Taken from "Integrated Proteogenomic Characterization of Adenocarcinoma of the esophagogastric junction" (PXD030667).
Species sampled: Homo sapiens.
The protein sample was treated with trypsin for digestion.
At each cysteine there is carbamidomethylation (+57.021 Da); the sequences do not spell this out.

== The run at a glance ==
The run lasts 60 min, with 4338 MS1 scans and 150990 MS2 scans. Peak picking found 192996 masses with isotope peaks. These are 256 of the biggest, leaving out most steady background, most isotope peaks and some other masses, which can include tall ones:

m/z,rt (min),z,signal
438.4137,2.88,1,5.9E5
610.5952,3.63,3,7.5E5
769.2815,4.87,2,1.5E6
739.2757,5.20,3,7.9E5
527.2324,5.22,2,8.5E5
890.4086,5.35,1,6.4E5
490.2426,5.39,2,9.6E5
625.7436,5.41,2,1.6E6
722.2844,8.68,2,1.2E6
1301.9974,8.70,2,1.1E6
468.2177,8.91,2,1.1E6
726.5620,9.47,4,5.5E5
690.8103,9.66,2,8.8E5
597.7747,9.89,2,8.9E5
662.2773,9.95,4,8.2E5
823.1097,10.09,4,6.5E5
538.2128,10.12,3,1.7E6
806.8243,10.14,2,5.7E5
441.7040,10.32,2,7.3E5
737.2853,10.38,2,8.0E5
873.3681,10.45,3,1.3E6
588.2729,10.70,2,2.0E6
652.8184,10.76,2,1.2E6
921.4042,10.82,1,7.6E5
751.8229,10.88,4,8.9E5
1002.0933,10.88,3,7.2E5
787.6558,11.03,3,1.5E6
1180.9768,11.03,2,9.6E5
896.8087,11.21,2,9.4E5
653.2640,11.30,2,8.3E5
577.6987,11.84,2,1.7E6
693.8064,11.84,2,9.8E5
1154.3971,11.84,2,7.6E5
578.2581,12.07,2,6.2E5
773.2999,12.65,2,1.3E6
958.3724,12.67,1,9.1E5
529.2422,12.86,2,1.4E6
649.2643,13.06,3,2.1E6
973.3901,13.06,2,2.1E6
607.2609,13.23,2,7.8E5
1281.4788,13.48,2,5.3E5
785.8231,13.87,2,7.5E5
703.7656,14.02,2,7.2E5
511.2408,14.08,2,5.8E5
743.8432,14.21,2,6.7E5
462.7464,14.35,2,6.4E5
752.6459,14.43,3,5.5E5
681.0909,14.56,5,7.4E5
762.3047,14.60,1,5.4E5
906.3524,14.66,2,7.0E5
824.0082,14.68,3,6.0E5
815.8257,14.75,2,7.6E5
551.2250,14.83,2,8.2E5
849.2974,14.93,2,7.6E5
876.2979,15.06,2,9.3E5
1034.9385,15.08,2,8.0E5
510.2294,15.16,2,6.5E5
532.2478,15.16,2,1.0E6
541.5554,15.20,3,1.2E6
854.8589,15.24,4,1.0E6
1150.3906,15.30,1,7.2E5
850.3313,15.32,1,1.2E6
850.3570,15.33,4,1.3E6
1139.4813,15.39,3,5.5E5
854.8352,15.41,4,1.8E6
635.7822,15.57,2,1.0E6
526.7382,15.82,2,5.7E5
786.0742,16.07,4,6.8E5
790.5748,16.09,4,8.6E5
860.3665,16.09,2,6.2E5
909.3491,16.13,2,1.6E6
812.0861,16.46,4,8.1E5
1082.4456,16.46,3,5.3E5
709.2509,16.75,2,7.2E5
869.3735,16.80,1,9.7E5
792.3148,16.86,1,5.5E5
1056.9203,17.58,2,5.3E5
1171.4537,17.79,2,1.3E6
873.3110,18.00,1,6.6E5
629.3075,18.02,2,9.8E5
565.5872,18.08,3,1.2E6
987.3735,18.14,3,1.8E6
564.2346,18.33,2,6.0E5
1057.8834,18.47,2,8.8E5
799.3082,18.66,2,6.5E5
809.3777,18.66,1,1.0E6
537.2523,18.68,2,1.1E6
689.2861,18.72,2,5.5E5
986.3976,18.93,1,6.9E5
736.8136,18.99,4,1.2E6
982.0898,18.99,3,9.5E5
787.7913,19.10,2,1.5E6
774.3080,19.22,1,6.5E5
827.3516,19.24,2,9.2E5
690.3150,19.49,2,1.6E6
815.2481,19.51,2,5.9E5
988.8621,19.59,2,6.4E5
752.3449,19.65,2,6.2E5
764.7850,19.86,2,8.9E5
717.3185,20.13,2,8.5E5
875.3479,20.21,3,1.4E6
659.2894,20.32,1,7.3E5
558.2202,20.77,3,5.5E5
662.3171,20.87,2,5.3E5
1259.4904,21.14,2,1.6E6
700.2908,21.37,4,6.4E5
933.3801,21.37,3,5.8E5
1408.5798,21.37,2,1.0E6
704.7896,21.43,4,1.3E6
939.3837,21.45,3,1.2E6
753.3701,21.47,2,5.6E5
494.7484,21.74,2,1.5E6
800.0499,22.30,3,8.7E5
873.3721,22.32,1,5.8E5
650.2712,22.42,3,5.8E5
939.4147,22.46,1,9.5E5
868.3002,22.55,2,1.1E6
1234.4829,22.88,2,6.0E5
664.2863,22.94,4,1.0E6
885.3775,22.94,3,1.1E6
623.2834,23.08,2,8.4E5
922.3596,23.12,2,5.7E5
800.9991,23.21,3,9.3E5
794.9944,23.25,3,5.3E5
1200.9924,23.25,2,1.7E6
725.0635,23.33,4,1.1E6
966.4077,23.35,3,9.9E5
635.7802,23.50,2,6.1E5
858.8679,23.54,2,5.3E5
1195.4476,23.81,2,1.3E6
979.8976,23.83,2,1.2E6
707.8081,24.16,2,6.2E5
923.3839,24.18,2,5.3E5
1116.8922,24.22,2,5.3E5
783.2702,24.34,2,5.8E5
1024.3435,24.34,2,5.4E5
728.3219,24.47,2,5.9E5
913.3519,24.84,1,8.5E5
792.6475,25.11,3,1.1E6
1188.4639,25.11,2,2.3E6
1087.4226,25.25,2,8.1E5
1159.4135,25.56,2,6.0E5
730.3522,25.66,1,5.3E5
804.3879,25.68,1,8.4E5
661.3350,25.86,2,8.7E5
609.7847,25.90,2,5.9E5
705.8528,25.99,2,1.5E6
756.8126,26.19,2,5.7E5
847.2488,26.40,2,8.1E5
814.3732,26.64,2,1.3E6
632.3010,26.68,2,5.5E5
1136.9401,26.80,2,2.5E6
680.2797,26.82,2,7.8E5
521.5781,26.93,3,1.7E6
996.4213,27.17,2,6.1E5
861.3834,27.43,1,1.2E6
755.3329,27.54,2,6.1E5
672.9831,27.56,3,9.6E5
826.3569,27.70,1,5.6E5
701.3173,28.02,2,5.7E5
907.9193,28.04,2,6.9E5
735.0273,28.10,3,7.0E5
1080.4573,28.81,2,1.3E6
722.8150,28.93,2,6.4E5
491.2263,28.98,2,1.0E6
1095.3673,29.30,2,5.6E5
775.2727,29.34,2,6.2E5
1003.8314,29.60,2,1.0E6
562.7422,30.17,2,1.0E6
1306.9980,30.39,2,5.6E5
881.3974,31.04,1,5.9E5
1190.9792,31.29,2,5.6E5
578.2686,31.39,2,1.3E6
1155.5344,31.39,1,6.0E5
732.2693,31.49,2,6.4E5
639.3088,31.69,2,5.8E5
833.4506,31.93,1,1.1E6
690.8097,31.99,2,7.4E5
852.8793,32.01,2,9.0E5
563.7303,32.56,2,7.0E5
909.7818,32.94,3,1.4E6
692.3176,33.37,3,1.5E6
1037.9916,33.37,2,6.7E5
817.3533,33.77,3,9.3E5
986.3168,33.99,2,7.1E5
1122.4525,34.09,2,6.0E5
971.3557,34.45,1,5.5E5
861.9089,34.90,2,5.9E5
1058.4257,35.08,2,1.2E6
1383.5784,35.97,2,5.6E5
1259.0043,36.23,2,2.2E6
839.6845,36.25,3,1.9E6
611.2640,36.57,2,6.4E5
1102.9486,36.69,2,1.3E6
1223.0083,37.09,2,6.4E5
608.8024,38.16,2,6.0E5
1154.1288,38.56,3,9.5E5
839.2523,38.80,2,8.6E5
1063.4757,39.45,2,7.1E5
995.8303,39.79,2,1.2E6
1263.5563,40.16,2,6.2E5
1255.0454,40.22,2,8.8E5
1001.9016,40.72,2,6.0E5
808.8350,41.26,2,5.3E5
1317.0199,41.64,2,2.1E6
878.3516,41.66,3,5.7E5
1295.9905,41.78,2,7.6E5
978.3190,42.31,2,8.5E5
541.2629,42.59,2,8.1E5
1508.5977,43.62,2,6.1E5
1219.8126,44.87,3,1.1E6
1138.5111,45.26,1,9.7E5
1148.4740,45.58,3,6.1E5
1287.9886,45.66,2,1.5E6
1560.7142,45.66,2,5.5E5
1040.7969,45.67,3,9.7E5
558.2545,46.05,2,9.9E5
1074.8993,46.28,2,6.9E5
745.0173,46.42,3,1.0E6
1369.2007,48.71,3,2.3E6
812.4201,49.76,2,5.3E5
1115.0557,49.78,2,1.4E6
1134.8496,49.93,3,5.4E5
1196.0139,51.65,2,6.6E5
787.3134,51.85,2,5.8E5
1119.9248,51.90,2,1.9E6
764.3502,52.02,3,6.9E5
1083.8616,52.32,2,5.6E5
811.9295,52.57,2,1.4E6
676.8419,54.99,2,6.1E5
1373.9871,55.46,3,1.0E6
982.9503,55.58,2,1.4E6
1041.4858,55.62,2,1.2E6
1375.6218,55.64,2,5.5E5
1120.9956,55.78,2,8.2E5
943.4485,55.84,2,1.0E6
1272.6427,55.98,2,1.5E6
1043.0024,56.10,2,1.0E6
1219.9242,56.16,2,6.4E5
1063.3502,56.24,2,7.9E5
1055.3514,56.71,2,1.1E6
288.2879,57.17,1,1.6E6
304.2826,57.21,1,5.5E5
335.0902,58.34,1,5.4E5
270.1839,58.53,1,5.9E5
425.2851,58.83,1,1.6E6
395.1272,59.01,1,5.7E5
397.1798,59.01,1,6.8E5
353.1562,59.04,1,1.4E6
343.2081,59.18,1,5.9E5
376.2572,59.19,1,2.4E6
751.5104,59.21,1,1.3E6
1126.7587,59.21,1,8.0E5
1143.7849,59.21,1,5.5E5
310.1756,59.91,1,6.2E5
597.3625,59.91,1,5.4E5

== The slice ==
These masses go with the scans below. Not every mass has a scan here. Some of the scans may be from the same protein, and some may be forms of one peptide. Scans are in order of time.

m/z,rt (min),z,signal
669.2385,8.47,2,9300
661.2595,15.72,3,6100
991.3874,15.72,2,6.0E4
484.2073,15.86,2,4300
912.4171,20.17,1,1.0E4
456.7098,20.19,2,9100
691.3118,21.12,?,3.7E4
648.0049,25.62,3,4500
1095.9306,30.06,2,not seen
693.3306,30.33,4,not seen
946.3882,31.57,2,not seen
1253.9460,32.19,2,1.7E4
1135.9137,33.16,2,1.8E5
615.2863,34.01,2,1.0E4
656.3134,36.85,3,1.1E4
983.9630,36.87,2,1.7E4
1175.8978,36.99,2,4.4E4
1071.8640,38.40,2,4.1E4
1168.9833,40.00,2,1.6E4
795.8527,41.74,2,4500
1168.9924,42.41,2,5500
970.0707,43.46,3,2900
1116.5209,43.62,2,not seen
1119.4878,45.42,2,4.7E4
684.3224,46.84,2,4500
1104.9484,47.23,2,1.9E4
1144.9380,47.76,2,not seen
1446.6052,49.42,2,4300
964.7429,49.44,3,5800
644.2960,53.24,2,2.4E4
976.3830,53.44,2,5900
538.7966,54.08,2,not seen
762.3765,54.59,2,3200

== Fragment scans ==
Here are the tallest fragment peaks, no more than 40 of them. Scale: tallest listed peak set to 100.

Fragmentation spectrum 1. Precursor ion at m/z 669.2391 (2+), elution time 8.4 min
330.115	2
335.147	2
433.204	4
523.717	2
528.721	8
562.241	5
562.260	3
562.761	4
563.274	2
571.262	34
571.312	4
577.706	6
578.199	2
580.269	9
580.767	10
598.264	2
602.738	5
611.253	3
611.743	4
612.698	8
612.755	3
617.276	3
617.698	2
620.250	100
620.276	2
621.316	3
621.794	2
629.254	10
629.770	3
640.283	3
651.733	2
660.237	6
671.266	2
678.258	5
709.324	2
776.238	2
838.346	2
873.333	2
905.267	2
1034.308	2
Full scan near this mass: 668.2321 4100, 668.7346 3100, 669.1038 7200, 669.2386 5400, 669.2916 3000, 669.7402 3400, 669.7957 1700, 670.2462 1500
Explained peaks: 433.204: y3 +EER; 562.241: y4 +E; 612.698: y9++; 776.238: b6; 905.267: b7 +E; 1034.308: b8 +E; 678.258: b6-H3PO4; 620.250: precursor-H3PO4++; 660.237: precursor-H2O++
Best match: LRS[Phospho]GS[Phospho]DEEER
ID confidence: very likely
Source protein: Lateral signaling target protein 2 homolog (ZFYVE28, Q9HCC9)

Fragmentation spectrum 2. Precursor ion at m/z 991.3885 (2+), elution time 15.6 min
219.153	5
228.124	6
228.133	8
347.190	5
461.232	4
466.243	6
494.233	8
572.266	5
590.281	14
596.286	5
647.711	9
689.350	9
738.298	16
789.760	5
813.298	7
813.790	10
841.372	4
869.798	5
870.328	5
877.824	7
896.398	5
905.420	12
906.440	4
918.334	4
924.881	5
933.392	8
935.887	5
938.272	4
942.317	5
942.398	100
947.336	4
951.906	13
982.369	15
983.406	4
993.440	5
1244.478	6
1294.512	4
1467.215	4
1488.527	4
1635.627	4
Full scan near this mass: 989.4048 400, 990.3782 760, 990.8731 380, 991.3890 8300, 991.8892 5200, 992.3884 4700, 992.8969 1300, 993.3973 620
Explained peaks: 347.190: y3 +EAK; 461.232: y4 +N; 590.281: y5 +E; 689.350: y6 +V; 905.420: y8 +SE; 1244.478: y11 +S[Phospho]GD; 1488.527: y13 +ED; 813.298: y14++ +H; 877.824: y15++ +E; 228.133: b2 +VQ; 494.233: b4 +EH; 738.298: b6 +ED; 918.334: b16++; 572.266: y5-H2O; 1294.512: b12-H3PO4; 942.398: precursor-H3PO4++; 982.369: precursor-H2O++
Best match: VQEHEDS[Phospho]GDSEVENEAK
ID confidence: near certain
Source protein: U3 small nucleolar RNA-associated protein 18 homolog (UTP18, Q9Y5J1)

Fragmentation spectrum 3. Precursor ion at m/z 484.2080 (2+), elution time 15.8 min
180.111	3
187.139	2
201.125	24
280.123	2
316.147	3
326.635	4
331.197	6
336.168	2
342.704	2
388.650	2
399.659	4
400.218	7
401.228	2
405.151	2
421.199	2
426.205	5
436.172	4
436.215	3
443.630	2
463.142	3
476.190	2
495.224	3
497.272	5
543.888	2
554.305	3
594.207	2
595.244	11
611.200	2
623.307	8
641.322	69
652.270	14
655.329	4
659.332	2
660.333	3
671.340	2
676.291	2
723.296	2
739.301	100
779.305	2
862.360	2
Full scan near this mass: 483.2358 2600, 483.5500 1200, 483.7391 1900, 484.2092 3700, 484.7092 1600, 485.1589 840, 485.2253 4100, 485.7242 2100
Explained peaks: 331.197: y3 +PSK; 595.244: y5 +PS[Phospho]; 652.270: y6 +G; 326.635: y6++; 739.301: y7 +S; 316.147: b3 +DIS; 400.218: y4-H3PO4; 497.272: y5-H3PO4; 641.322: y7-H3PO4; 201.125: a2
Best match: DISGPS[Phospho]PSK
ID confidence: near certain
Source protein: Methylthioribulose-1-phosphate dehydratase (APIP, Q96GX9)

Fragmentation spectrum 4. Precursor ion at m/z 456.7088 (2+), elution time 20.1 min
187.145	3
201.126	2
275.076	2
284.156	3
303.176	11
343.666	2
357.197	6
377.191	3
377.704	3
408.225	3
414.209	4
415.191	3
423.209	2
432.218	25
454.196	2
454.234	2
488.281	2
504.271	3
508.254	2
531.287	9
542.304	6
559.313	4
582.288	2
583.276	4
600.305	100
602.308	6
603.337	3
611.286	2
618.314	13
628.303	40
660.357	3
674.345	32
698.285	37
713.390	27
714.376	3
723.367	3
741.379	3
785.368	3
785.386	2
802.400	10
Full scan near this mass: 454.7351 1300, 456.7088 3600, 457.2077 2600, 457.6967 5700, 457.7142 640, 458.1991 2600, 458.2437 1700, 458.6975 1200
Explained peaks: 303.176: y2 +QR; 432.218: y3 +E; 531.287: y4 +V; 698.285: y5 +S[Phospho]; 414.209: y3-H2O; 415.191: y3-NH3; 600.305: y5-H3PO4; 713.390: y6-H3PO4; 357.197: y6-H3PO4++; 284.156: b3-H3PO4; 187.145: a2
Best match: TLS[Phospho]VEQR
ID confidence: near certain
Source protein: E3 ubiquitin-protein ligase RNF123 (RNF123, Q5XPI4)

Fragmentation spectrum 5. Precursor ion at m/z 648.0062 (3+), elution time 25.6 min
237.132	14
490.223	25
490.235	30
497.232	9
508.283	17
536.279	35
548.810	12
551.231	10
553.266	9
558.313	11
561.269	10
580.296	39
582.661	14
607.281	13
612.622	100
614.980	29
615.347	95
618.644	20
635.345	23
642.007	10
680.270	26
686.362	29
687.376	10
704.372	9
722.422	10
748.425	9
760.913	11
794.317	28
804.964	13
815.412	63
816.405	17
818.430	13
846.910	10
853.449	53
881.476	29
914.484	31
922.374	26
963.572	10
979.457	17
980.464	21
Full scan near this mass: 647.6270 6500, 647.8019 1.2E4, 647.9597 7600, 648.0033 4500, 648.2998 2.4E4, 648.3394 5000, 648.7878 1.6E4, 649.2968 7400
Explained peaks: 979.457: y8; 490.235: y8++; 853.449: y15++; 614.980: y16+++ +H; 237.132: b2 +VH; 536.279: b5 +ADL; 635.345: b6 +V; 748.425: b7 +I; 963.572: b9 +SK; 881.476: y8-H3PO4; 548.810: y10-H3PO4++; 722.422: b14-H3PO4++; 508.283: a5; 615.347: precursor-H3PO4+++; 642.007: precursor-H2O+++
Best match: VHADLVISKPVSKS[Phospho]PER
ID confidence: likely
Competing matches: VHADLVISKPVS[Phospho]KSPER [long shot]
Source protein: AT-rich interactive domain-containing protein 4B (ARID4B, Q4LE39)

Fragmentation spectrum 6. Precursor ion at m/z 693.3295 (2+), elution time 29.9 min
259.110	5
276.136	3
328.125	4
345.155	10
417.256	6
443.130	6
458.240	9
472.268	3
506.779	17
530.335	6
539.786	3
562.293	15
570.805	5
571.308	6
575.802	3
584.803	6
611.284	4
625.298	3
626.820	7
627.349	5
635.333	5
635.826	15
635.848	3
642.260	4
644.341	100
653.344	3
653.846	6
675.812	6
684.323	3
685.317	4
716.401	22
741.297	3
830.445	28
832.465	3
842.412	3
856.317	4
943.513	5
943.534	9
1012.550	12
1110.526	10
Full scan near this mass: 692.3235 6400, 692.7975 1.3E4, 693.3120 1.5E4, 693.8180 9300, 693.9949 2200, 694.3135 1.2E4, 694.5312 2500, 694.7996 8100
Explained peaks: 417.256: y3 +NKR; 530.335: y4 +I; 716.401: y6 +AD; 830.445: y7 +N; 943.534: y8 +L; 472.268: y8++; 1110.526: y9 +S[Phospho]; 276.136: b2 +FQ; 443.130: b3 +S[Phospho]; 741.297: b6 +LNA; 856.317: b7 +D; 627.349: y5-H2O; 1012.550: y9-H3PO4; 506.779: y9-H3PO4++; 570.805: y10-H3PO4++; 611.284: y10-NH3++; 259.110: b2-NH3; 345.155: b3-H3PO4; 458.240: b4-H3PO4; 644.341: precursor-H3PO4++; 684.323: precursor-H2O++; 571.308: y10-H3PO4++ 13C
Best match: FQS[Phospho]LNADINKR
ID confidence: near certain
Source protein: Leukocyte elastase inhibitor (SERPINB1, P30740)

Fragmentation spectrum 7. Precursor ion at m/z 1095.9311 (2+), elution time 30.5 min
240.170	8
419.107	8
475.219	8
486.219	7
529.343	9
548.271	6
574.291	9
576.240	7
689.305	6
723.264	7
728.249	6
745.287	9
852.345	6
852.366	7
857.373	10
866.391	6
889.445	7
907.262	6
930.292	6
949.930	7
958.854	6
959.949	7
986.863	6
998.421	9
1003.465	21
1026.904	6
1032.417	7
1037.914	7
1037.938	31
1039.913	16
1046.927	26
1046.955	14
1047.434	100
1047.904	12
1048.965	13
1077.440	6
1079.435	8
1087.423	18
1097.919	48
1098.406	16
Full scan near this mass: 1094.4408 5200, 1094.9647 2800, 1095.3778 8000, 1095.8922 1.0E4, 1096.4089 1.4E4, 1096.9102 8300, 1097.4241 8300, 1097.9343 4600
Explained peaks: 529.343: y4; 1003.465: y8; 930.292: b8; 745.287: b7-H2O; 1046.955: precursor-H3PO4++; 1087.423: precursor-NH3++
Best match: KTSSDDES[Phospho]EEDEDDLLQR
ID confidence: long shot
Competing matches: KTSS[Phospho]DDESEEDEDDLLQR [long shot]; KTS[Phospho]SDDESEEDEDDLLQR [long shot]; KT[Phospho]SSDDESEEDEDDLLQR [long shot]
Source protein: U3 small nucleolar RNA-associated protein 18 homolog (UTP18, Q9Y5J1), if the peptide is right

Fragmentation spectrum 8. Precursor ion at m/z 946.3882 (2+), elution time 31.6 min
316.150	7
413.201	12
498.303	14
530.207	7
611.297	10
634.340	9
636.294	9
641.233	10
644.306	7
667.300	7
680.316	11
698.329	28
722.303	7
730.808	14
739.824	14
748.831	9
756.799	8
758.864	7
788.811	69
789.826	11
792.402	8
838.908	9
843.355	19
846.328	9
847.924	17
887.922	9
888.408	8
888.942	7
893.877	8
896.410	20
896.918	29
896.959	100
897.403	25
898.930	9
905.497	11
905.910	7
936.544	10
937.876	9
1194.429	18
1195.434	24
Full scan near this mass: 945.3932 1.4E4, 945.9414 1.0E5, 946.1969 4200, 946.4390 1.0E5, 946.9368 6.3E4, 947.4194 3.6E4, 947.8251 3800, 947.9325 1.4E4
Explained peaks: 634.340: y6; 792.402: y8 +SA; 905.497: y9 +L; 897.403: precursor-H3PO4++; 937.876: precursor-NH3++
Best match: GTNSSDS[Phospho]EELSAGESITK
ID confidence: long shot
Competing matches: GTNSS[Phospho]DSEELSAGESITK [long shot]; GTNS[Phospho]SDSEELSAGESITK [long shot]
Source protein: AT-rich interactive domain-containing protein 4B (ARID4B, Q4LE39), if the peptide is right

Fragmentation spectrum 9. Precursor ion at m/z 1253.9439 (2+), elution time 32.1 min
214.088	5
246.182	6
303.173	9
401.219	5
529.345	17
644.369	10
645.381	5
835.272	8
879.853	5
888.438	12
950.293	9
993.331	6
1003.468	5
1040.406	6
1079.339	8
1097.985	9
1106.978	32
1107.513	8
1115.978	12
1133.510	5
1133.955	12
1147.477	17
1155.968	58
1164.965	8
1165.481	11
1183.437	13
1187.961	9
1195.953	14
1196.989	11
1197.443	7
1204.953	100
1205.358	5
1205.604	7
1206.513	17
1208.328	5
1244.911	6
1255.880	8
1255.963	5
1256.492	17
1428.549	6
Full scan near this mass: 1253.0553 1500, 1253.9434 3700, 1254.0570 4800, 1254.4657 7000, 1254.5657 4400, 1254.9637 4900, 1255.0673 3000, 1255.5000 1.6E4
Explained peaks: 303.173: y2 +QR; 529.345: y4 +LL; 644.369: y5 +D; 888.438: y7 +ED; 1003.468: y8 +D; 1428.549: y11 +S[Phospho]EE; 835.272: b6; 950.293: b7 +D; 1079.339: b8 +E; 1204.953: precursor-H3PO4++
Best match: RKTS[Phospho]S[Phospho]DDES[Phospho]EEDEDDLLQR
ID confidence: toss-up
Competing matches: RKT[Phospho]S[Phospho]SDDES[Phospho]EEDEDDLLQR [long shot]; RKT[Phospho]SS[Phospho]DDES[Phospho]EEDEDDLLQR [long shot]
Source protein: U3 small nucleolar RNA-associated protein 18 homolog (UTP18, Q9Y5J1)

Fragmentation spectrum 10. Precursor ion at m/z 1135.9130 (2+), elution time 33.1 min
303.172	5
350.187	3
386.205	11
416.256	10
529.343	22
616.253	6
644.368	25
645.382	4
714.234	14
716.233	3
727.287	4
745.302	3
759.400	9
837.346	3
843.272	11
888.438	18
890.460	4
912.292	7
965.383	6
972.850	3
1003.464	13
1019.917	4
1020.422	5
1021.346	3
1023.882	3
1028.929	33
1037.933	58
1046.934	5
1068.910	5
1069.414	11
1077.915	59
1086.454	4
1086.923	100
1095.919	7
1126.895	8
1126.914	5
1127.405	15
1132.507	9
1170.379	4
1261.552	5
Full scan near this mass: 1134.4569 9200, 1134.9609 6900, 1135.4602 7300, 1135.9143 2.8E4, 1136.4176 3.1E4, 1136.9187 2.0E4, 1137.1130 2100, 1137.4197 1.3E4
Explained peaks: 303.172: y2 +QR; 416.256: y3 +L; 529.343: y4 +L; 644.368: y5 +D; 759.400: y6 +D; 888.438: y7 +E; 1003.464: y8 +D; 1132.507: y9 +E; 1261.552: y10 +E; 1021.346: y16++; 714.234: b6; 843.272: b7 +E; 386.205: b4-H3PO4; 616.253: b6-H3PO4; 745.302: b7-H3PO4; 912.292: b8-H3PO4; 1170.379: b10-H3PO4; 1086.923: precursor-H3PO4++; 1126.914: precursor-H2O++; 1127.405: precursor-NH3++
Best match: KTSS[Phospho]DDES[Phospho]EEDEDDLLQR
ID confidence: likely
Competing matches: KTS[Phospho]SDDES[Phospho]EEDEDDLLQR [long shot]; KT[Phospho]SSDDES[Phospho]EEDEDDLLQR [long shot]
Source protein: U3 small nucleolar RNA-associated protein 18 homolog (UTP18, Q9Y5J1)

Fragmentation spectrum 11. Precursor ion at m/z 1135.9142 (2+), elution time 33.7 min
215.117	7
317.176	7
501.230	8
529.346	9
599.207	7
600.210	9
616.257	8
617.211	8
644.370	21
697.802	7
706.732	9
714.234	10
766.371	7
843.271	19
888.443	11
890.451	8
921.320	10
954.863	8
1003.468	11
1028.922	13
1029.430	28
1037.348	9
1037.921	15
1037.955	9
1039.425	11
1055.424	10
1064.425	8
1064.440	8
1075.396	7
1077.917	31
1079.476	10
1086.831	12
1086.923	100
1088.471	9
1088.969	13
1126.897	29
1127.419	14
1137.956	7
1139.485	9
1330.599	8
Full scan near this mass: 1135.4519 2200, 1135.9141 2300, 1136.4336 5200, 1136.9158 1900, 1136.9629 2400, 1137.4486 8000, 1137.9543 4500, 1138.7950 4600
Explained peaks: 529.346: y4; 644.370: y5 +D; 888.443: y7 +ED; 1003.468: y8 +D; 599.207: b5; 714.234: b6 +D; 843.271: b7 +E; 501.230: b5-H3PO4; 616.257: b6-H3PO4; 1086.923: precursor-H3PO4++; 1126.897: precursor-H2O++
Best match: KTS[Phospho]SDDES[Phospho]EEDEDDLLQR
ID confidence: long shot
Competing matches: KTSS[Phospho]DDES[Phospho]EEDEDDLLQR [long shot]; KT[Phospho]SSDDES[Phospho]EEDEDDLLQR [long shot]
Source protein: U3 small nucleolar RNA-associated protein 18 homolog (UTP18, Q9Y5J1)

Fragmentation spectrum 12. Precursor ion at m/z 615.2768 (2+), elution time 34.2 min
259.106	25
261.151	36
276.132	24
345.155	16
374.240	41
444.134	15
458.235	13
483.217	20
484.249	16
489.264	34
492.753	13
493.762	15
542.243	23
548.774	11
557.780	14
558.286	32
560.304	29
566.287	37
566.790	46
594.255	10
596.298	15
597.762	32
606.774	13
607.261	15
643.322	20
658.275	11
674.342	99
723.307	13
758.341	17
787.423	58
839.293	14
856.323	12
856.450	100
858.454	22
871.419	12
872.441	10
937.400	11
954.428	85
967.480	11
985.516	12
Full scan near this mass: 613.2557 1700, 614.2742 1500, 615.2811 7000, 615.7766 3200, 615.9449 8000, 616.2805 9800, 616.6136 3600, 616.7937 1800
Against scan 6, this peptide measures about 156.11 Da lighter. The peaks in common include that scan's b2 and b7. Shifted by that mass: scan 6's y3 to 261.151 (y2 here), y6 to 560.304 (y5 here), y7 to 674.342 (y6 here), y8 to 787.423 (y7 here), y9 to 954.428 (y8 here).
Explained peaks: 261.151: y2 +NK; 374.240: y3 +I; 489.264: y4 +D; 560.304: y5 +A; 674.342: y6 +N; 787.423: y7 +L; 954.428: y8 +S[Phospho]; 276.132: b2 +FQ; 856.323: b7; 856.450: y8-H3PO4; 937.400: y8-NH3; 492.753: y9-H3PO4++; 259.106: b2-NH3; 345.155: b3-H3PO4; 458.235: b4-H3PO4; 643.322: b6-H3PO4; 758.341: b7-H3PO4; 839.293: b7-NH3; 871.419: b8-H3PO4; 566.287: precursor-H3PO4++; 606.774: precursor-NH3++; 566.790: precursor-H3PO4++ 13C
Best match: FQS[Phospho]LNADINK
ID confidence: near certain
Source protein: Leukocyte elastase inhibitor (SERPINB1, P30740)

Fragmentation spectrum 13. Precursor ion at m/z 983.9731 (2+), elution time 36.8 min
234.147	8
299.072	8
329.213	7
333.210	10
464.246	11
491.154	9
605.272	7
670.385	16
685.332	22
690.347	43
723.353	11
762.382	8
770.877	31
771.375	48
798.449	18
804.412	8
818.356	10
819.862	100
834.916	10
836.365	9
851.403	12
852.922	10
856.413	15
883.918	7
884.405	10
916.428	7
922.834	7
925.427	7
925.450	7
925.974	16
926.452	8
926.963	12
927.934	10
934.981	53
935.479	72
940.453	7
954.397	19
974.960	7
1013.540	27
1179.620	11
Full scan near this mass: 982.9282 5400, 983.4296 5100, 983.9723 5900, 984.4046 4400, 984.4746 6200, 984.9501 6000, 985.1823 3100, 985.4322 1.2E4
Explained peaks: 234.147: y2 +SK; 333.210: y3 +V; 464.246: y4 +M; 690.347: y6 +PE; 954.397: y8 +PS[Phospho]; 819.862: y14++; 883.918: y15++ +K; 329.213: b3 +LSK; 670.385: b6 +PPF; 798.449: b7 +Q; 1013.540: b9 +TN; 856.413: y8-H3PO4; 770.877: y14-H3PO4++; 834.916: y15-H3PO4++; 1179.620: b11-H3PO4; 934.981: precursor-H3PO4++; 974.960: precursor-H2O++; 491.154: internal-PS[Phospho]PE; 685.332: internal-PPFQTN; 771.375: y14-H3PO4++ 13C; 935.479: precursor-H3PO4++ 13C
Best match: LSKPPFQTNPS[Phospho]PEMVSK
ID confidence: near certain
Source protein: AT-rich interactive domain-containing protein 4B (ARID4B, Q4LE39)

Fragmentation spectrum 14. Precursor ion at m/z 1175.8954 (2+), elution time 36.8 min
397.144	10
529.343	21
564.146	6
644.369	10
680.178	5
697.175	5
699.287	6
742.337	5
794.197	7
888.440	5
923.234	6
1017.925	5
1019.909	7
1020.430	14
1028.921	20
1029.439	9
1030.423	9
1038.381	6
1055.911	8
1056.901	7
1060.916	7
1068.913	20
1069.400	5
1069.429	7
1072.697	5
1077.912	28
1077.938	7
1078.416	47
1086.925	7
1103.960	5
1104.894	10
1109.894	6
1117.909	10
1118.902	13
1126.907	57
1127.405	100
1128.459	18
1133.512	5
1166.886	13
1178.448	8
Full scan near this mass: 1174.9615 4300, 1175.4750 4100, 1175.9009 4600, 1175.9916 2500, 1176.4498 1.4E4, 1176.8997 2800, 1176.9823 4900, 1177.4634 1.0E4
Explained peaks: 529.343: y4; 644.369: y5 +D; 888.440: y7 +ED; 397.144: b3 +KTS[Phospho]; 564.146: b4 +S[Phospho]; 794.197: b6 +DD; 923.234: b7 +E; 1126.907: precursor-H3PO4++; 1166.886: precursor-H2O++; 1127.405: precursor-H3PO4++ 13C
Best match: KTS[Phospho]S[Phospho]DDES[Phospho]EEDEDDLLQR
ID confidence: toss-up
Competing matches: KT[Phospho]SS[Phospho]DDES[Phospho]EEDEDDLLQR [long shot]; KT[Phospho]S[Phospho]SDDES[Phospho]EEDEDDLLQR [long shot]
Source protein: U3 small nucleolar RNA-associated protein 18 homolog (UTP18, Q9Y5J1), if the peptide is right

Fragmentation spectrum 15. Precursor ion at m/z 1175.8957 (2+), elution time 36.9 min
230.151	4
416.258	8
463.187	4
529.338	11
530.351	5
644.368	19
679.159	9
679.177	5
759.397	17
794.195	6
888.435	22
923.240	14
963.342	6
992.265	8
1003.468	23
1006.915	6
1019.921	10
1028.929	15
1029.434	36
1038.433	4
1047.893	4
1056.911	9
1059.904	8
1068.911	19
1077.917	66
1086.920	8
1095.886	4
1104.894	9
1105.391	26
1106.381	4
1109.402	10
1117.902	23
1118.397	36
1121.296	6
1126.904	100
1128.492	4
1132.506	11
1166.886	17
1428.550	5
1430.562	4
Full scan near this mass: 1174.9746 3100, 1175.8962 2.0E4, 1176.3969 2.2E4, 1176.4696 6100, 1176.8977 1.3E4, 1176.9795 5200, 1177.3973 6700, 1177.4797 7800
Explained peaks: 416.258: y3 +LQR; 529.338: y4 +L; 644.368: y5 +D; 759.397: y6 +D; 888.435: y7 +E; 1003.468: y8 +D; 1132.506: y9 +E; 1428.550: y11 +S[Phospho]E; 230.151: b2 +KT; 679.177: b5 +S[Phospho]S[Phospho]D; 794.195: b6 +D; 923.240: b7 +E; 992.265: b8-H3PO4; 1121.296: b9-H3PO4; 1126.904: precursor-H3PO4++; 1166.886: precursor-H2O++
Best match: KTS[Phospho]S[Phospho]DDES[Phospho]EEDEDDLLQR
ID confidence: likely
Competing matches: KT[Phospho]S[Phospho]SDDES[Phospho]EEDEDDLLQR [long shot]; KT[Phospho]SS[Phospho]DDES[Phospho]EEDEDDLLQR [long shot]
Source protein: U3 small nucleolar RNA-associated protein 18 homolog (UTP18, Q9Y5J1)

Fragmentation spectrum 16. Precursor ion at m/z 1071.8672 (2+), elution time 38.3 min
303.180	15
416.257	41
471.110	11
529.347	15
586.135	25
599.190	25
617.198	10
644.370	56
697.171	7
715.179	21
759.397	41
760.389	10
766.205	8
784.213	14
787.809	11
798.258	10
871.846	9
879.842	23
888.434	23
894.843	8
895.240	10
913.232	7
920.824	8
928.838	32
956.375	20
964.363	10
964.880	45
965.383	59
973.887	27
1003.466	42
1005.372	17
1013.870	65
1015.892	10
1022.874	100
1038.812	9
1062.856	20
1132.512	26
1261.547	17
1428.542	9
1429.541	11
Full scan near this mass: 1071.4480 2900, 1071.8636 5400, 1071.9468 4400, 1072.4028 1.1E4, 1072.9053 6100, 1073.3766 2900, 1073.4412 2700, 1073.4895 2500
Explained peaks: 303.180: y2 +QR; 416.257: y3 +L; 529.347: y4 +L; 644.370: y5 +D; 759.397: y6 +D; 888.434: y7 +E; 1003.466: y8 +D; 1132.512: y9 +E; 1261.547: y10 +E; 1428.542: y11 +S[Phospho]; 471.110: b4; 586.135: b5 +D; 715.179: b6 +E; 928.838: y15-H3PO4++; 617.198: b6-H3PO4; 697.171: b6-H2O; 784.213: b7-H3PO4; 913.232: b8-H3PO4; 1022.874: precursor-H3PO4++; 1062.856: precursor-H2O++; 1429.541: y11 13C
Best match: TSS[Phospho]DDES[Phospho]EEDEDDLLQR
ID confidence: likely
Competing matches: TS[Phospho]SDDES[Phospho]EEDEDDLLQR [long shot]
Source protein: U3 small nucleolar RNA-associated protein 18 homolog (UTP18, Q9Y5J1)

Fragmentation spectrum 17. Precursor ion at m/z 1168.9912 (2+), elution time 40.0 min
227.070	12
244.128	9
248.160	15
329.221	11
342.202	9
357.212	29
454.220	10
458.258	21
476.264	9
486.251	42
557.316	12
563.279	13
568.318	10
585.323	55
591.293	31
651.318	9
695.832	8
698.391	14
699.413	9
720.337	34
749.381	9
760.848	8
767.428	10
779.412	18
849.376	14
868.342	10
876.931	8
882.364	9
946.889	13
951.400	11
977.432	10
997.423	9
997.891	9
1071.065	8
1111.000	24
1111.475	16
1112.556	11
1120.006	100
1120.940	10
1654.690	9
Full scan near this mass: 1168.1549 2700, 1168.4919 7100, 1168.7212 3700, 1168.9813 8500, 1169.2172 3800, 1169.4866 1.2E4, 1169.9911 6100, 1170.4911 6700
Explained peaks: 248.160: y2 +TK; 476.264: y4 +EV; 591.293: y5 +D; 720.337: y6 +E; 849.376: y7 +E; 244.128: b2 +KD; 357.212: b3 +I; 486.251: b4 +E; 585.323: b5 +V; 698.391: b6 +L; 458.258: y4-H2O; 1654.690: y14-H3PO4; 767.428: b7-H3PO4; 977.432: b8-NH3; 1112.556: b10-H3PO4; 695.832: b12-H3PO4++; 882.364: b15-H3PO4++; 946.889: b16-H3PO4++; 329.221: a3; 1120.006: precursor-H3PO4++; 342.202: internal-IEV
Best match: KDIEVLS[Phospho]EDTDYEEDEVTK
ID confidence: likely
Competing matches: KDIEVLSEDT[Phospho]DYEEDEVTK [long shot]
Source protein: AT-rich interactive domain-containing protein 4B (ARID4B, Q4LE39)

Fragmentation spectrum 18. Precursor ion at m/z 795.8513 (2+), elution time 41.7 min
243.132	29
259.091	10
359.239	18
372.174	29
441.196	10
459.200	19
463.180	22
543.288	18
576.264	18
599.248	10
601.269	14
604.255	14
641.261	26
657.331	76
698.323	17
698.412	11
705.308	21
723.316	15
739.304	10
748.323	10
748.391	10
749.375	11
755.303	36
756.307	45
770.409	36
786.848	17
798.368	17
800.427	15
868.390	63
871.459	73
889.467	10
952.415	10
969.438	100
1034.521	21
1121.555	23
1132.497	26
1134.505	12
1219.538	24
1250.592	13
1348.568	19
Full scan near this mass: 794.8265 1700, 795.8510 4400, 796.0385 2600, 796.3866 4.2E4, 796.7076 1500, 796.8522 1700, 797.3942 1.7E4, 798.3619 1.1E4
Explained peaks: 359.239: y3 +LAR; 641.261: y5 +S[Phospho]D; 755.303: y6 +N; 868.390: y7 +L; 969.438: y8 +T; 1132.497: y9 +Y; 1219.538: y10 +S; 1348.568: y11 +E; 739.304: y12++ +E; 243.132: b2 +LE; 372.174: b3 +E; 723.316: b6 +SYT; 543.288: y5-H3PO4; 657.331: y6-H3PO4; 770.409: y7-H3PO4; 871.459: y8-H3PO4; 952.415: y8-NH3; 1034.521: y9-H3PO4; 1121.555: y10-H3PO4; 1250.592: y11-H3PO4; 441.196: b4-H2O; 604.255: b5-H2O; 705.308: b6-H2O; 786.848: precursor-H2O++; 259.091: internal-EE
Best match: LEESYTLNS[Phospho]DLAR
ID confidence: near certain
Source protein: Leukocyte elastase inhibitor (SERPINB1, P30740)

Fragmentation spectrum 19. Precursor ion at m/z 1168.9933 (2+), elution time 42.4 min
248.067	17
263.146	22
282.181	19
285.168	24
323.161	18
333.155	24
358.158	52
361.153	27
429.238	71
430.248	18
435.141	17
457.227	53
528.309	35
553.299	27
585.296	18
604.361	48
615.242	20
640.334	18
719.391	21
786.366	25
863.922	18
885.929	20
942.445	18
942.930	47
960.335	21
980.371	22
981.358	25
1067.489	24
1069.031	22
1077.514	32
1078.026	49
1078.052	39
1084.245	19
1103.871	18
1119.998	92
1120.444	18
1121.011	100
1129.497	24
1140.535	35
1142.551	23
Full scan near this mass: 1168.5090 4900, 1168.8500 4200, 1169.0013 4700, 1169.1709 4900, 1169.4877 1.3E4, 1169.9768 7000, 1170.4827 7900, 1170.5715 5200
Explained peaks: 604.361: y5; 719.391: y6 +D; 1140.535: y9 +YEE; 358.158: b3 +DIE; 457.227: b4 +V; 1119.998: precursor-H3PO4++
Best match: DIEVLSEDT[Phospho]DYEEDEVTKK
ID confidence: toss-up
Competing matches: DIEVLS[Phospho]EDTDYEEDEVTKK [toss-up]
Source protein: AT-rich interactive domain-containing protein 4B (ARID4B, Q4LE39)

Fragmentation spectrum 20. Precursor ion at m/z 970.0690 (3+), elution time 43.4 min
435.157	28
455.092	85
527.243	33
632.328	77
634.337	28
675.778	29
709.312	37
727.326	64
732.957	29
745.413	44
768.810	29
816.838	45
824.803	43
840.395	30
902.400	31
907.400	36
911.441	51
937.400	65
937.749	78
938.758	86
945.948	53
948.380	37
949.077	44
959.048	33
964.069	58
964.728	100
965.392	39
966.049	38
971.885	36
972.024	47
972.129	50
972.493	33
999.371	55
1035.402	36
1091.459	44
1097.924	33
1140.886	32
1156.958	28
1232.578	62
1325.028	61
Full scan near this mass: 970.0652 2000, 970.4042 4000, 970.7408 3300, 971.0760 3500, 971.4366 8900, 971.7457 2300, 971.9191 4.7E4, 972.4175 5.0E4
Explained peaks: 632.328: y5; 745.413: y6 +L; 1232.578: y10; 999.371: y15++; 1091.459: y17++ +LA; 527.243: b5; 727.326: b7 +AE; 840.395: b8 +L; 911.441: b9 +A; 709.312: b7-H2O; 937.400: precursor-H3PO4+++; 964.069: precursor-H2O+++
Best match: AKDPDAELACS[Phospho]M[Oxidation]QYDDQELEQLSR
ID confidence: toss-up
Competing matches: AKDPDAELACSM[Oxidation]QY[Phospho]DDQELEQLSR [toss-up]
Source protein: Lateral signaling target protein 2 homolog (ZFYVE28, Q9HCC9)

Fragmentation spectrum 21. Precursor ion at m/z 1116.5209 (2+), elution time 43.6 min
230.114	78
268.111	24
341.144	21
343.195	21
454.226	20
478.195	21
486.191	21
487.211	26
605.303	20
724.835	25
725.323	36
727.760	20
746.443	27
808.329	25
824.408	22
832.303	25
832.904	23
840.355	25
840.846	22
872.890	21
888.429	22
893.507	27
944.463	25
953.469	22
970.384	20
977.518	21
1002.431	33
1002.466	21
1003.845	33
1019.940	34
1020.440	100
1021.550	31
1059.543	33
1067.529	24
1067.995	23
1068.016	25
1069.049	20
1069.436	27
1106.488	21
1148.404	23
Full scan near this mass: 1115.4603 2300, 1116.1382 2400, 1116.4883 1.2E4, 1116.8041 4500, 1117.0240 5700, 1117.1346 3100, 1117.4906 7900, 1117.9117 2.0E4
Explained peaks: 1021.550: y8; 230.114: b3 +SAA; 343.195: b4 +L; 872.890: y14-NH3++; 454.226: b5-NH3; 1067.529: precursor-H3PO4++
Best match: SAALQSTQS[Phospho]QEEFKLEDLK
ID confidence: toss-up
Competing matches: SAALQS[Phospho]TQSQEEFKLEDLK [long shot]; SAALQST[Phospho]QSQEEFKLEDLK [long shot]
Source protein: Axin interactor, dorsalization-associated protein (AIDA, Q96BJ3), if the peptide is right

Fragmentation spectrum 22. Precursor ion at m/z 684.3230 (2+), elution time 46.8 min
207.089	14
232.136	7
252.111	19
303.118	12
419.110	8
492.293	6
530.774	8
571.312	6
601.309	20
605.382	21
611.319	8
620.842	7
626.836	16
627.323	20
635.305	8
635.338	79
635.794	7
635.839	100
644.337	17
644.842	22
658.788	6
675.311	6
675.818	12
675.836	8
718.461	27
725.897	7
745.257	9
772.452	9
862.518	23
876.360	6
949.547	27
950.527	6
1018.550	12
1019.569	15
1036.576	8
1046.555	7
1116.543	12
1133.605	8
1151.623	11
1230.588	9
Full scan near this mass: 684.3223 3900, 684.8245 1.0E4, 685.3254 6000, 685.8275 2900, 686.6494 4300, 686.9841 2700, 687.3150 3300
Explained peaks: 492.293: y4; 605.382: y5 +L; 718.461: y6 +I; 862.518: y8 +GS; 949.547: y9 +S; 1116.543: y10 +S[Phospho]; 1230.588: y11 +N; 252.111: b2 +HN; 419.110: b3 +S[Phospho]; 876.360: b8; 635.338: precursor-H3PO4++; 675.818: precursor-NH3++; 635.839: precursor-H3PO4++ 13C
Best match: HNS[Phospho]SGSILFLGR
ID confidence: very likely
Source protein: Leukocyte elastase inhibitor (SERPINB1, P30740)

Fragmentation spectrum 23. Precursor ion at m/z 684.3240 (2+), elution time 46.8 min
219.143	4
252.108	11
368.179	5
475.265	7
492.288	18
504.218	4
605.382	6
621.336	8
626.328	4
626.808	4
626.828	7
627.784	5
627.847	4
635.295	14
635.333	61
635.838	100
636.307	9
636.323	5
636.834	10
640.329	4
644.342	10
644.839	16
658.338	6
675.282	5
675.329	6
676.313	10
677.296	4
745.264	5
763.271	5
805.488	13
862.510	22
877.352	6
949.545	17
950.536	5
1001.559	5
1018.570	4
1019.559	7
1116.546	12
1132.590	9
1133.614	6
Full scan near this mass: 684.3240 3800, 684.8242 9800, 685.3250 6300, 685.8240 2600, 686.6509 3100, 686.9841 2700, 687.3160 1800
The same precursor as scan 22 and at about the same time. Recurring here: that scan's b2, y4, y5, y8, y9 and y10.
Explained peaks: 492.288: y4; 605.382: y5 +L; 805.488: y7 +SI; 862.510: y8 +G; 949.545: y9 +S; 1116.546: y10 +S[Phospho]; 252.108: b2 +HN; 763.271: b7; 475.265: y4-NH3; 1018.570: y10-H3PO4; 1132.590: y11-H3PO4; 745.264: b7-H2O; 635.333: precursor-H3PO4++; 675.329: precursor-H2O++
Best match: HNS[Phospho]SGSILFLGR
ID confidence: very likely
Competing matches: HNSS[Phospho]GSILFLGR [long shot]
Source protein: Leukocyte elastase inhibitor (SERPINB1, P30740)

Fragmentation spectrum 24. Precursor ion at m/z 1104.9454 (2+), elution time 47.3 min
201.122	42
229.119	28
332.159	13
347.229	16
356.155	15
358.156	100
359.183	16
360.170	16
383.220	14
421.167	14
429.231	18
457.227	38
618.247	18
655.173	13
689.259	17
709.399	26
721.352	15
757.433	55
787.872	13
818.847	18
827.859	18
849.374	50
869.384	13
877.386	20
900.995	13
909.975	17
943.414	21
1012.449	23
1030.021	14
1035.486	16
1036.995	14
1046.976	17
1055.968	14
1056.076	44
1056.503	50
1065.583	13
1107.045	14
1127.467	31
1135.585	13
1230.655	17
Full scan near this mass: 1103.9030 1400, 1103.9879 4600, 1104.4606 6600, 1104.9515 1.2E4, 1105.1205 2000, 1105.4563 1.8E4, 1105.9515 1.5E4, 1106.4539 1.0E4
Explained peaks: 347.229: y3 +VTK; 849.374: y7; 1012.449: y8 +Y; 1127.467: y9 +D; 229.119: b2 +DI; 358.156: b3 +E; 457.227: b4 +V; 827.859: y14-H3PO4++; 877.386: y15-H3PO4++; 201.122: a2; 429.231: a4; 1055.968: precursor-H3PO4++
Best match: DIEVLS[Phospho]EDTDYEEDEVTK
ID confidence: very likely
Competing matches: DIEVLSEDT[Phospho]DYEEDEVTK [long shot]
Source protein: AT-rich interactive domain-containing protein 4B (ARID4B, Q4LE39)

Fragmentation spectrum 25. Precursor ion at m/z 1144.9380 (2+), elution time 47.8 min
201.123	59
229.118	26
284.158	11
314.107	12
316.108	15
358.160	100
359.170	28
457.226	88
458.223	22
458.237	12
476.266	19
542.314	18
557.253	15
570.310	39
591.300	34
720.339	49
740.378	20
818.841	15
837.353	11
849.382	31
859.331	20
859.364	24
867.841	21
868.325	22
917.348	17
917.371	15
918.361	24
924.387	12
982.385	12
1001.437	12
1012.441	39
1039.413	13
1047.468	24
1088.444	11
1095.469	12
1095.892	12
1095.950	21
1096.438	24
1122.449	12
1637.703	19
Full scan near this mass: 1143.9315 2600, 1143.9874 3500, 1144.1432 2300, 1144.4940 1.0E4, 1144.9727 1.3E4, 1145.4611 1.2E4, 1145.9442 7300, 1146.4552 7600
Against scan 24, the neutral mass is about 79.99 Da heavier. Recurring here: scan 24's b2, b3, b4, y7 and y8.
Explained peaks: 476.266: y4; 591.300: y5 +D; 720.339: y6 +E; 849.382: y7 +E; 1012.441: y8 +Y; 229.118: b2 +DI; 358.160: b3 +E; 457.226: b4 +V; 570.310: b5 +L; 867.841: y14-H3PO4++; 917.371: y15-H3PO4++; 201.123: a2; 542.314: a5; 1095.950: precursor-H3PO4++
Best match: DIEVLS[Phospho]EDT[Phospho]DYEEDEVTK
ID confidence: near certain
Source protein: AT-rich interactive domain-containing protein 4B (ARID4B, Q4LE39)

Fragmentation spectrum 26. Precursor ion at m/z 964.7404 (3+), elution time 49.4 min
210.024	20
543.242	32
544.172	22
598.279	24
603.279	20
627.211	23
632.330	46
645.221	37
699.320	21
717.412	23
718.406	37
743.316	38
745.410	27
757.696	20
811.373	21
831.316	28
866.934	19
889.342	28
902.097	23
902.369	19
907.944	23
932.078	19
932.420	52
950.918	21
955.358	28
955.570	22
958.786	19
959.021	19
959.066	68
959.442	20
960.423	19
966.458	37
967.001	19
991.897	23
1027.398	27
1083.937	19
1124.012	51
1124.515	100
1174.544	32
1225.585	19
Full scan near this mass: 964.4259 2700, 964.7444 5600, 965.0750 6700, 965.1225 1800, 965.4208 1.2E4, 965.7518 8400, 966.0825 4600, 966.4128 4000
Explained peaks: 632.330: y5; 745.410: y6 +L; 598.279: b6; 902.369: y14-H2O++; 932.078: precursor-H3PO4+++; 959.066: precursor-NH3+++; 932.420: precursor-H3PO4+++ 13C
Best match: AKDPDAELACSMQY[Phospho]DDQELEQLSR
ID confidence: toss-up
Source protein: Lateral signaling target protein 2 homolog (ZFYVE28, Q9HCC9), if the peptide is right

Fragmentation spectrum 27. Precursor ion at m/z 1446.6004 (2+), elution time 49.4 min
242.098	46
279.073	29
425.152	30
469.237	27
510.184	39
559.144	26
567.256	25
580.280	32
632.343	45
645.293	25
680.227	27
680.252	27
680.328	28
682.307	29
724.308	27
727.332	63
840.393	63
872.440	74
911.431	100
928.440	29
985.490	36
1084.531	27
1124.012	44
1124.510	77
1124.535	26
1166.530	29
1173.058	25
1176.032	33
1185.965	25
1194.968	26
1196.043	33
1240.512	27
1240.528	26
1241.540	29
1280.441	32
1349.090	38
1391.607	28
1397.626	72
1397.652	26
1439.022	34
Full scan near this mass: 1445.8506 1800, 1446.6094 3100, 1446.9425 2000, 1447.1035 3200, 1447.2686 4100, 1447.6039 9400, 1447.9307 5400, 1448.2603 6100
Explained peaks: 632.343: y5; 727.332: b7; 840.393: b8 +L; 911.431: b9 +A; 985.490: y8-NH3; 1240.528: y21-H3PO4++; 580.280: b6-H2O; 1397.626: precursor-H3PO4++
Best match: AKDPDAELACS[Phospho]MQYDDQELEQLSR
ID confidence: long shot
Competing matches: AKDPDAELACSMQY[Phospho]DDQELEQLSR [long shot]
Source protein: Lateral signaling target protein 2 homolog (ZFYVE28, Q9HCC9), if the peptide is right

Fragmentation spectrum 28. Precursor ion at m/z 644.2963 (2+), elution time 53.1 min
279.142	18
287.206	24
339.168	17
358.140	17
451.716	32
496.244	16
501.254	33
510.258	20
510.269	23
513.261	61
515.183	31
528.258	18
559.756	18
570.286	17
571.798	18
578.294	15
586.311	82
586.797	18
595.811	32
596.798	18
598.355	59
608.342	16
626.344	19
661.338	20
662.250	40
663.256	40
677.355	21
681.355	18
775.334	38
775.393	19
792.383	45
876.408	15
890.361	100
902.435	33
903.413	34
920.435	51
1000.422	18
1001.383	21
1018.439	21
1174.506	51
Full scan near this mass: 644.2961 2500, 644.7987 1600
Explained peaks: 515.183: y4; 662.250: y5 +F; 775.334: y6 +L; 890.361: y7 +D; 1174.506: y10 +GVQ; 513.261: b5; 626.344: b6 +L; 677.355: y6-H3PO4; 792.383: y7-H3PO4; 920.435: y8-H3PO4; 1001.383: y8-NH3; 510.258: y9-H3PO4++; 608.342: b6-H2O; 598.355: a6
Best match: LGVQDLFNSS[Phospho]K
ID confidence: toss-up
Competing matches: LGVQDLFNS[Phospho]SK [long shot]
Source protein: Leukocyte elastase inhibitor (SERPINB1, P30740)

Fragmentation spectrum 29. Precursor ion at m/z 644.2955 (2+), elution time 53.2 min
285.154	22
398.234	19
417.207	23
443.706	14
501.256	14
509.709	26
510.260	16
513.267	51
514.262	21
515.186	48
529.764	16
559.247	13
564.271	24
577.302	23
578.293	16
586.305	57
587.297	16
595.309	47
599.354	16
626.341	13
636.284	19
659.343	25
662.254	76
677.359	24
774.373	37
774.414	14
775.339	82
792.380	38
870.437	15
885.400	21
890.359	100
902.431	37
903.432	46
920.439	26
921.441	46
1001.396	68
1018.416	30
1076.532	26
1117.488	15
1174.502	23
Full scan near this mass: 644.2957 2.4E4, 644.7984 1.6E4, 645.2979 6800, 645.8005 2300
Explained peaks: 515.186: y4; 662.254: y5 +F; 775.339: y6 +L; 890.359: y7 +D; 1018.416: y8 +Q; 509.709: y8++; 1117.488: y9 +V; 559.247: y9++; 1174.502: y10 +G; 398.234: b4; 513.267: b5 +D; 626.341: b6 +L; 417.207: y4-H3PO4; 564.271: y5-H3PO4; 677.359: y6-H3PO4; 792.380: y7-H3PO4; 920.439: y8-H3PO4; 1001.396: y8-NH3; 510.260: y9-H3PO4++; 1076.532: y10-H3PO4; 870.437: b8-NH3; 595.309: precursor-H3PO4++; 285.154: internal-GVQ
Best match: LGVQDLFNSS[Phospho]K
ID confidence: likely
Competing matches: LGVQDLFNS[Phospho]SK [long shot]
Source protein: Leukocyte elastase inhibitor (SERPINB1, P30740)

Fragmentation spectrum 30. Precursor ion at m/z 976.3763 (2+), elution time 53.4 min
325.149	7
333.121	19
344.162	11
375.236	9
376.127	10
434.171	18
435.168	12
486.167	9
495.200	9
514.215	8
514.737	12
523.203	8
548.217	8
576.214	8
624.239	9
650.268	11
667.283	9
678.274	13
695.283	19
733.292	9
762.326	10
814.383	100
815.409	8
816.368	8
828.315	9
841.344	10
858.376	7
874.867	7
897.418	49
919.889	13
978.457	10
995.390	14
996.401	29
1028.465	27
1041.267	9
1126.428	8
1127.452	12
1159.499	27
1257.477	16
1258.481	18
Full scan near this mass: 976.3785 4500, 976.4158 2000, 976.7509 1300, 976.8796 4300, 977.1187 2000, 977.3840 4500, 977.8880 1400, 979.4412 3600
Explained peaks: 375.236: y3 +VTR; 814.383: y6 +PY[Phospho]V; 995.390: y7 +T[Phospho]; 1126.428: y8 +M; 1257.477: y9 +M; 333.121: b3 +TAC; 434.171: b4 +T; 548.217: b5 +N; 695.283: b6 +F; 897.418: y7-H3PO4; 1028.465: y8-H3PO4; 514.737: y8-H3PO4++; 1159.499: y9-H3PO4; 841.344: y13-H3PO4++; 667.283: a6; 376.127: internal-CTN; 1258.481: y9 13C
Best match: TACTNFMMT[Phospho]PY[Phospho]VVTR
ID confidence: very likely
Source protein: Mitogen-activated protein kinase 9 (MAPK9, P45984)

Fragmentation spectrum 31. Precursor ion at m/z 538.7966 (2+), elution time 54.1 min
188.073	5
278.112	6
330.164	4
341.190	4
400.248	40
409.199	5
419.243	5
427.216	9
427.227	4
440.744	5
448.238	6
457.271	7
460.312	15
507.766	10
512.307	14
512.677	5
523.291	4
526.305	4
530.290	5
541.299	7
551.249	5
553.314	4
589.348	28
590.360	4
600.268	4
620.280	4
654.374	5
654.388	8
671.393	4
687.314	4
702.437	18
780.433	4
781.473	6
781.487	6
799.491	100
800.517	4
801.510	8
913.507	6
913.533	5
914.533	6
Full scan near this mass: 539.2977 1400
Explained peaks: 460.312: y4; 589.348: y5 +E; 702.437: y6 +L; 799.491: y7 +P; 400.248: y7++; 913.533: y8 +N; 457.271: y8++; 278.112: b2 +YN; 781.487: y7-H2O; 600.268: b5-NH3; 530.290: precursor-NH3++; 330.164: internal-LES; 427.216: internal-PLES
Best match: YNPLESLIK
ID confidence: near certain
Source protein: Gastrokine-2 (GKN2, Q86XP6)

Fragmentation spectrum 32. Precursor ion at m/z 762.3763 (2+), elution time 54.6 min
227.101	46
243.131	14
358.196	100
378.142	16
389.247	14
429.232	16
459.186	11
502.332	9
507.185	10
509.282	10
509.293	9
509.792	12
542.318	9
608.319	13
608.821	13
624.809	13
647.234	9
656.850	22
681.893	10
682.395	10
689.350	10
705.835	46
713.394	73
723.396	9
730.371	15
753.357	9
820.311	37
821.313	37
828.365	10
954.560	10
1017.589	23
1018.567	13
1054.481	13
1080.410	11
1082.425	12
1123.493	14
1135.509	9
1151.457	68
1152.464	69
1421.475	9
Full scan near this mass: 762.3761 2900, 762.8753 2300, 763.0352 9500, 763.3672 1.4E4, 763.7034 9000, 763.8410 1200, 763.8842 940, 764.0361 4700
Explained peaks: 389.247: y3 +TIR; 502.332: y4 +L; 1017.589: y9; 509.293: y9++; 705.835: y12++ +PS[Phospho]E; 378.142: b3 +LPS[Phospho]; 507.185: b4 +E; 1135.509: b10; 608.319: y11-H3PO4++; 656.850: y12-H3PO4++; 713.394: precursor-H3PO4++; 608.821: y11-H3PO4++ 13C
Best match: LPS[Phospho]EPGM[Oxidation]TLLTIR
ID confidence: near certain
Source protein: Axin interactor, dorsalization-associated protein (AIDA, Q96BJ3)

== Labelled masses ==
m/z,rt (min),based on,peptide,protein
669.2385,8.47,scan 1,LRS[Phospho]GS[Phospho]DEEER,ZFYVE28
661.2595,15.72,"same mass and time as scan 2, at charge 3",VQEHEDS[Phospho]GDSEVENEAK,UTP18
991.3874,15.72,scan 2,VQEHEDS[Phospho]GDSEVENEAK,UTP18
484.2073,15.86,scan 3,DISGPS[Phospho]PSK,APIP
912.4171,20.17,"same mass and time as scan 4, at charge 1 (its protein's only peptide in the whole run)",TLS[Phospho]VEQR,RNF123 (rests on one peptide)
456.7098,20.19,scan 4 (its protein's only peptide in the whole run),TLS[Phospho]VEQR,RNF123 (rests on one peptide)
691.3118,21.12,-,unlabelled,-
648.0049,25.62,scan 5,VHADLVISKPVSKS[Phospho]PER (site uncertain),ARID4B
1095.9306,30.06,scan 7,KTSSDDES[Phospho]EEDEDDLLQR (only a guess),"UTP18, if the peptide is right"
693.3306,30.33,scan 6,FQS[Phospho]LNADINKR,SERPINB1
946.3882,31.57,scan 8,GTNSSDS[Phospho]EELSAGESITK (only a guess),"ARID4B, if the peptide is right"
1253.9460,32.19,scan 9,RKTS[Phospho]S[Phospho]DDES[Phospho]EEDEDDLLQR (site uncertain),UTP18
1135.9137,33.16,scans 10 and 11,KTSS[Phospho]DDES[Phospho]EEDEDDLLQR (site uncertain),UTP18
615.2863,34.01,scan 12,FQS[Phospho]LNADINK,SERPINB1
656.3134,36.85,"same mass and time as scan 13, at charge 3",LSKPPFQTNPS[Phospho]PEMVSK,ARID4B
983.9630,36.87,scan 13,LSKPPFQTNPS[Phospho]PEMVSK,ARID4B
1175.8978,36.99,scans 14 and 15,KTS[Phospho]S[Phospho]DDES[Phospho]EEDEDDLLQR (site uncertain),UTP18
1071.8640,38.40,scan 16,TSS[Phospho]DDES[Phospho]EEDEDDLLQR (site uncertain),UTP18
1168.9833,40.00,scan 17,KDIEVLS[Phospho]EDTDYEEDEVTK (site uncertain),ARID4B
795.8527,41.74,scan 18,LEESYTLNS[Phospho]DLAR,SERPINB1
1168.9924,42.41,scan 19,DIEVLSEDT[Phospho]DYEEDEVTKK (site uncertain),ARID4B
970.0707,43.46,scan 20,AKDPDAELACS[Phospho]M[Oxidation]QYDDQELEQLSR (site uncertain),ZFYVE28
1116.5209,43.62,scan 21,SAALQSTQS[Phospho]QEEFKLEDLK (only a guess),"AIDA, if the peptide is right"
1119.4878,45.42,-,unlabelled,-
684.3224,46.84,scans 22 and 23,HNS[Phospho]SGSILFLGR,SERPINB1
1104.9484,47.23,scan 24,DIEVLS[Phospho]EDTDYEEDEVTK (site uncertain),ARID4B
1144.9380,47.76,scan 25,DIEVLS[Phospho]EDT[Phospho]DYEEDEVTK,ARID4B
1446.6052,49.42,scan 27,AKDPDAELACS[Phospho]MQYDDQELEQLSR (only a guess),"ZFYVE28, if the peptide is right"
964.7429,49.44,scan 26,AKDPDAELACSMQY[Phospho]DDQELEQLSR (uncertain),"ZFYVE28, if the peptide is right"
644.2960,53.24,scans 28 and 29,LGVQDLFNSS[Phospho]K (site uncertain),SERPINB1
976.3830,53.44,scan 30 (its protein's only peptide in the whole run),TACTNFMMT[Phospho]PY[Phospho]VVTR,MAPK9 (rests on one peptide)
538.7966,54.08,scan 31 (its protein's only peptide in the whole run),YNPLESLIK,GKN2 (rests on one peptide)
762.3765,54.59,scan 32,LPS[Phospho]EPGM[Oxidation]TLLTIR,AIDA

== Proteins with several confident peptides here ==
- Scans 1 and 20: 2 peptides of Lateral signaling target protein 2 homolog (ZFYVE28, Q9HCC9). These scans cover residues 324-347 and 390-399 of its 887 residues. Scans 26 and 27 may belong here too.
- Scans 2, 9, 10, 11, 15 and 16: 4 peptides of U3 small nucleolar RNA-associated protein 18 homolog (UTP18, Q9Y5J1). These scans cover residues 115-131 and 202-220 of its 556 residues. Scans 7 and 14 may belong here too.
- Scans 5, 13, 17, 19, 24 and 25: 5 peptides of AT-rich interactive domain-containing protein 4B (ARID4B, Q4LE39). These scans cover residues 665-681, 765-781 and 784-803 of its 1312 residues. Scan 8 may belong here too.
- Scans 6, 12, 18, 22, 23, 28 and 29: 5 peptides of Leukocyte elastase inhibitor (SERPINB1, P30740). These scans cover residues 70-80, 278-301 and 364-375 of its 379 residues.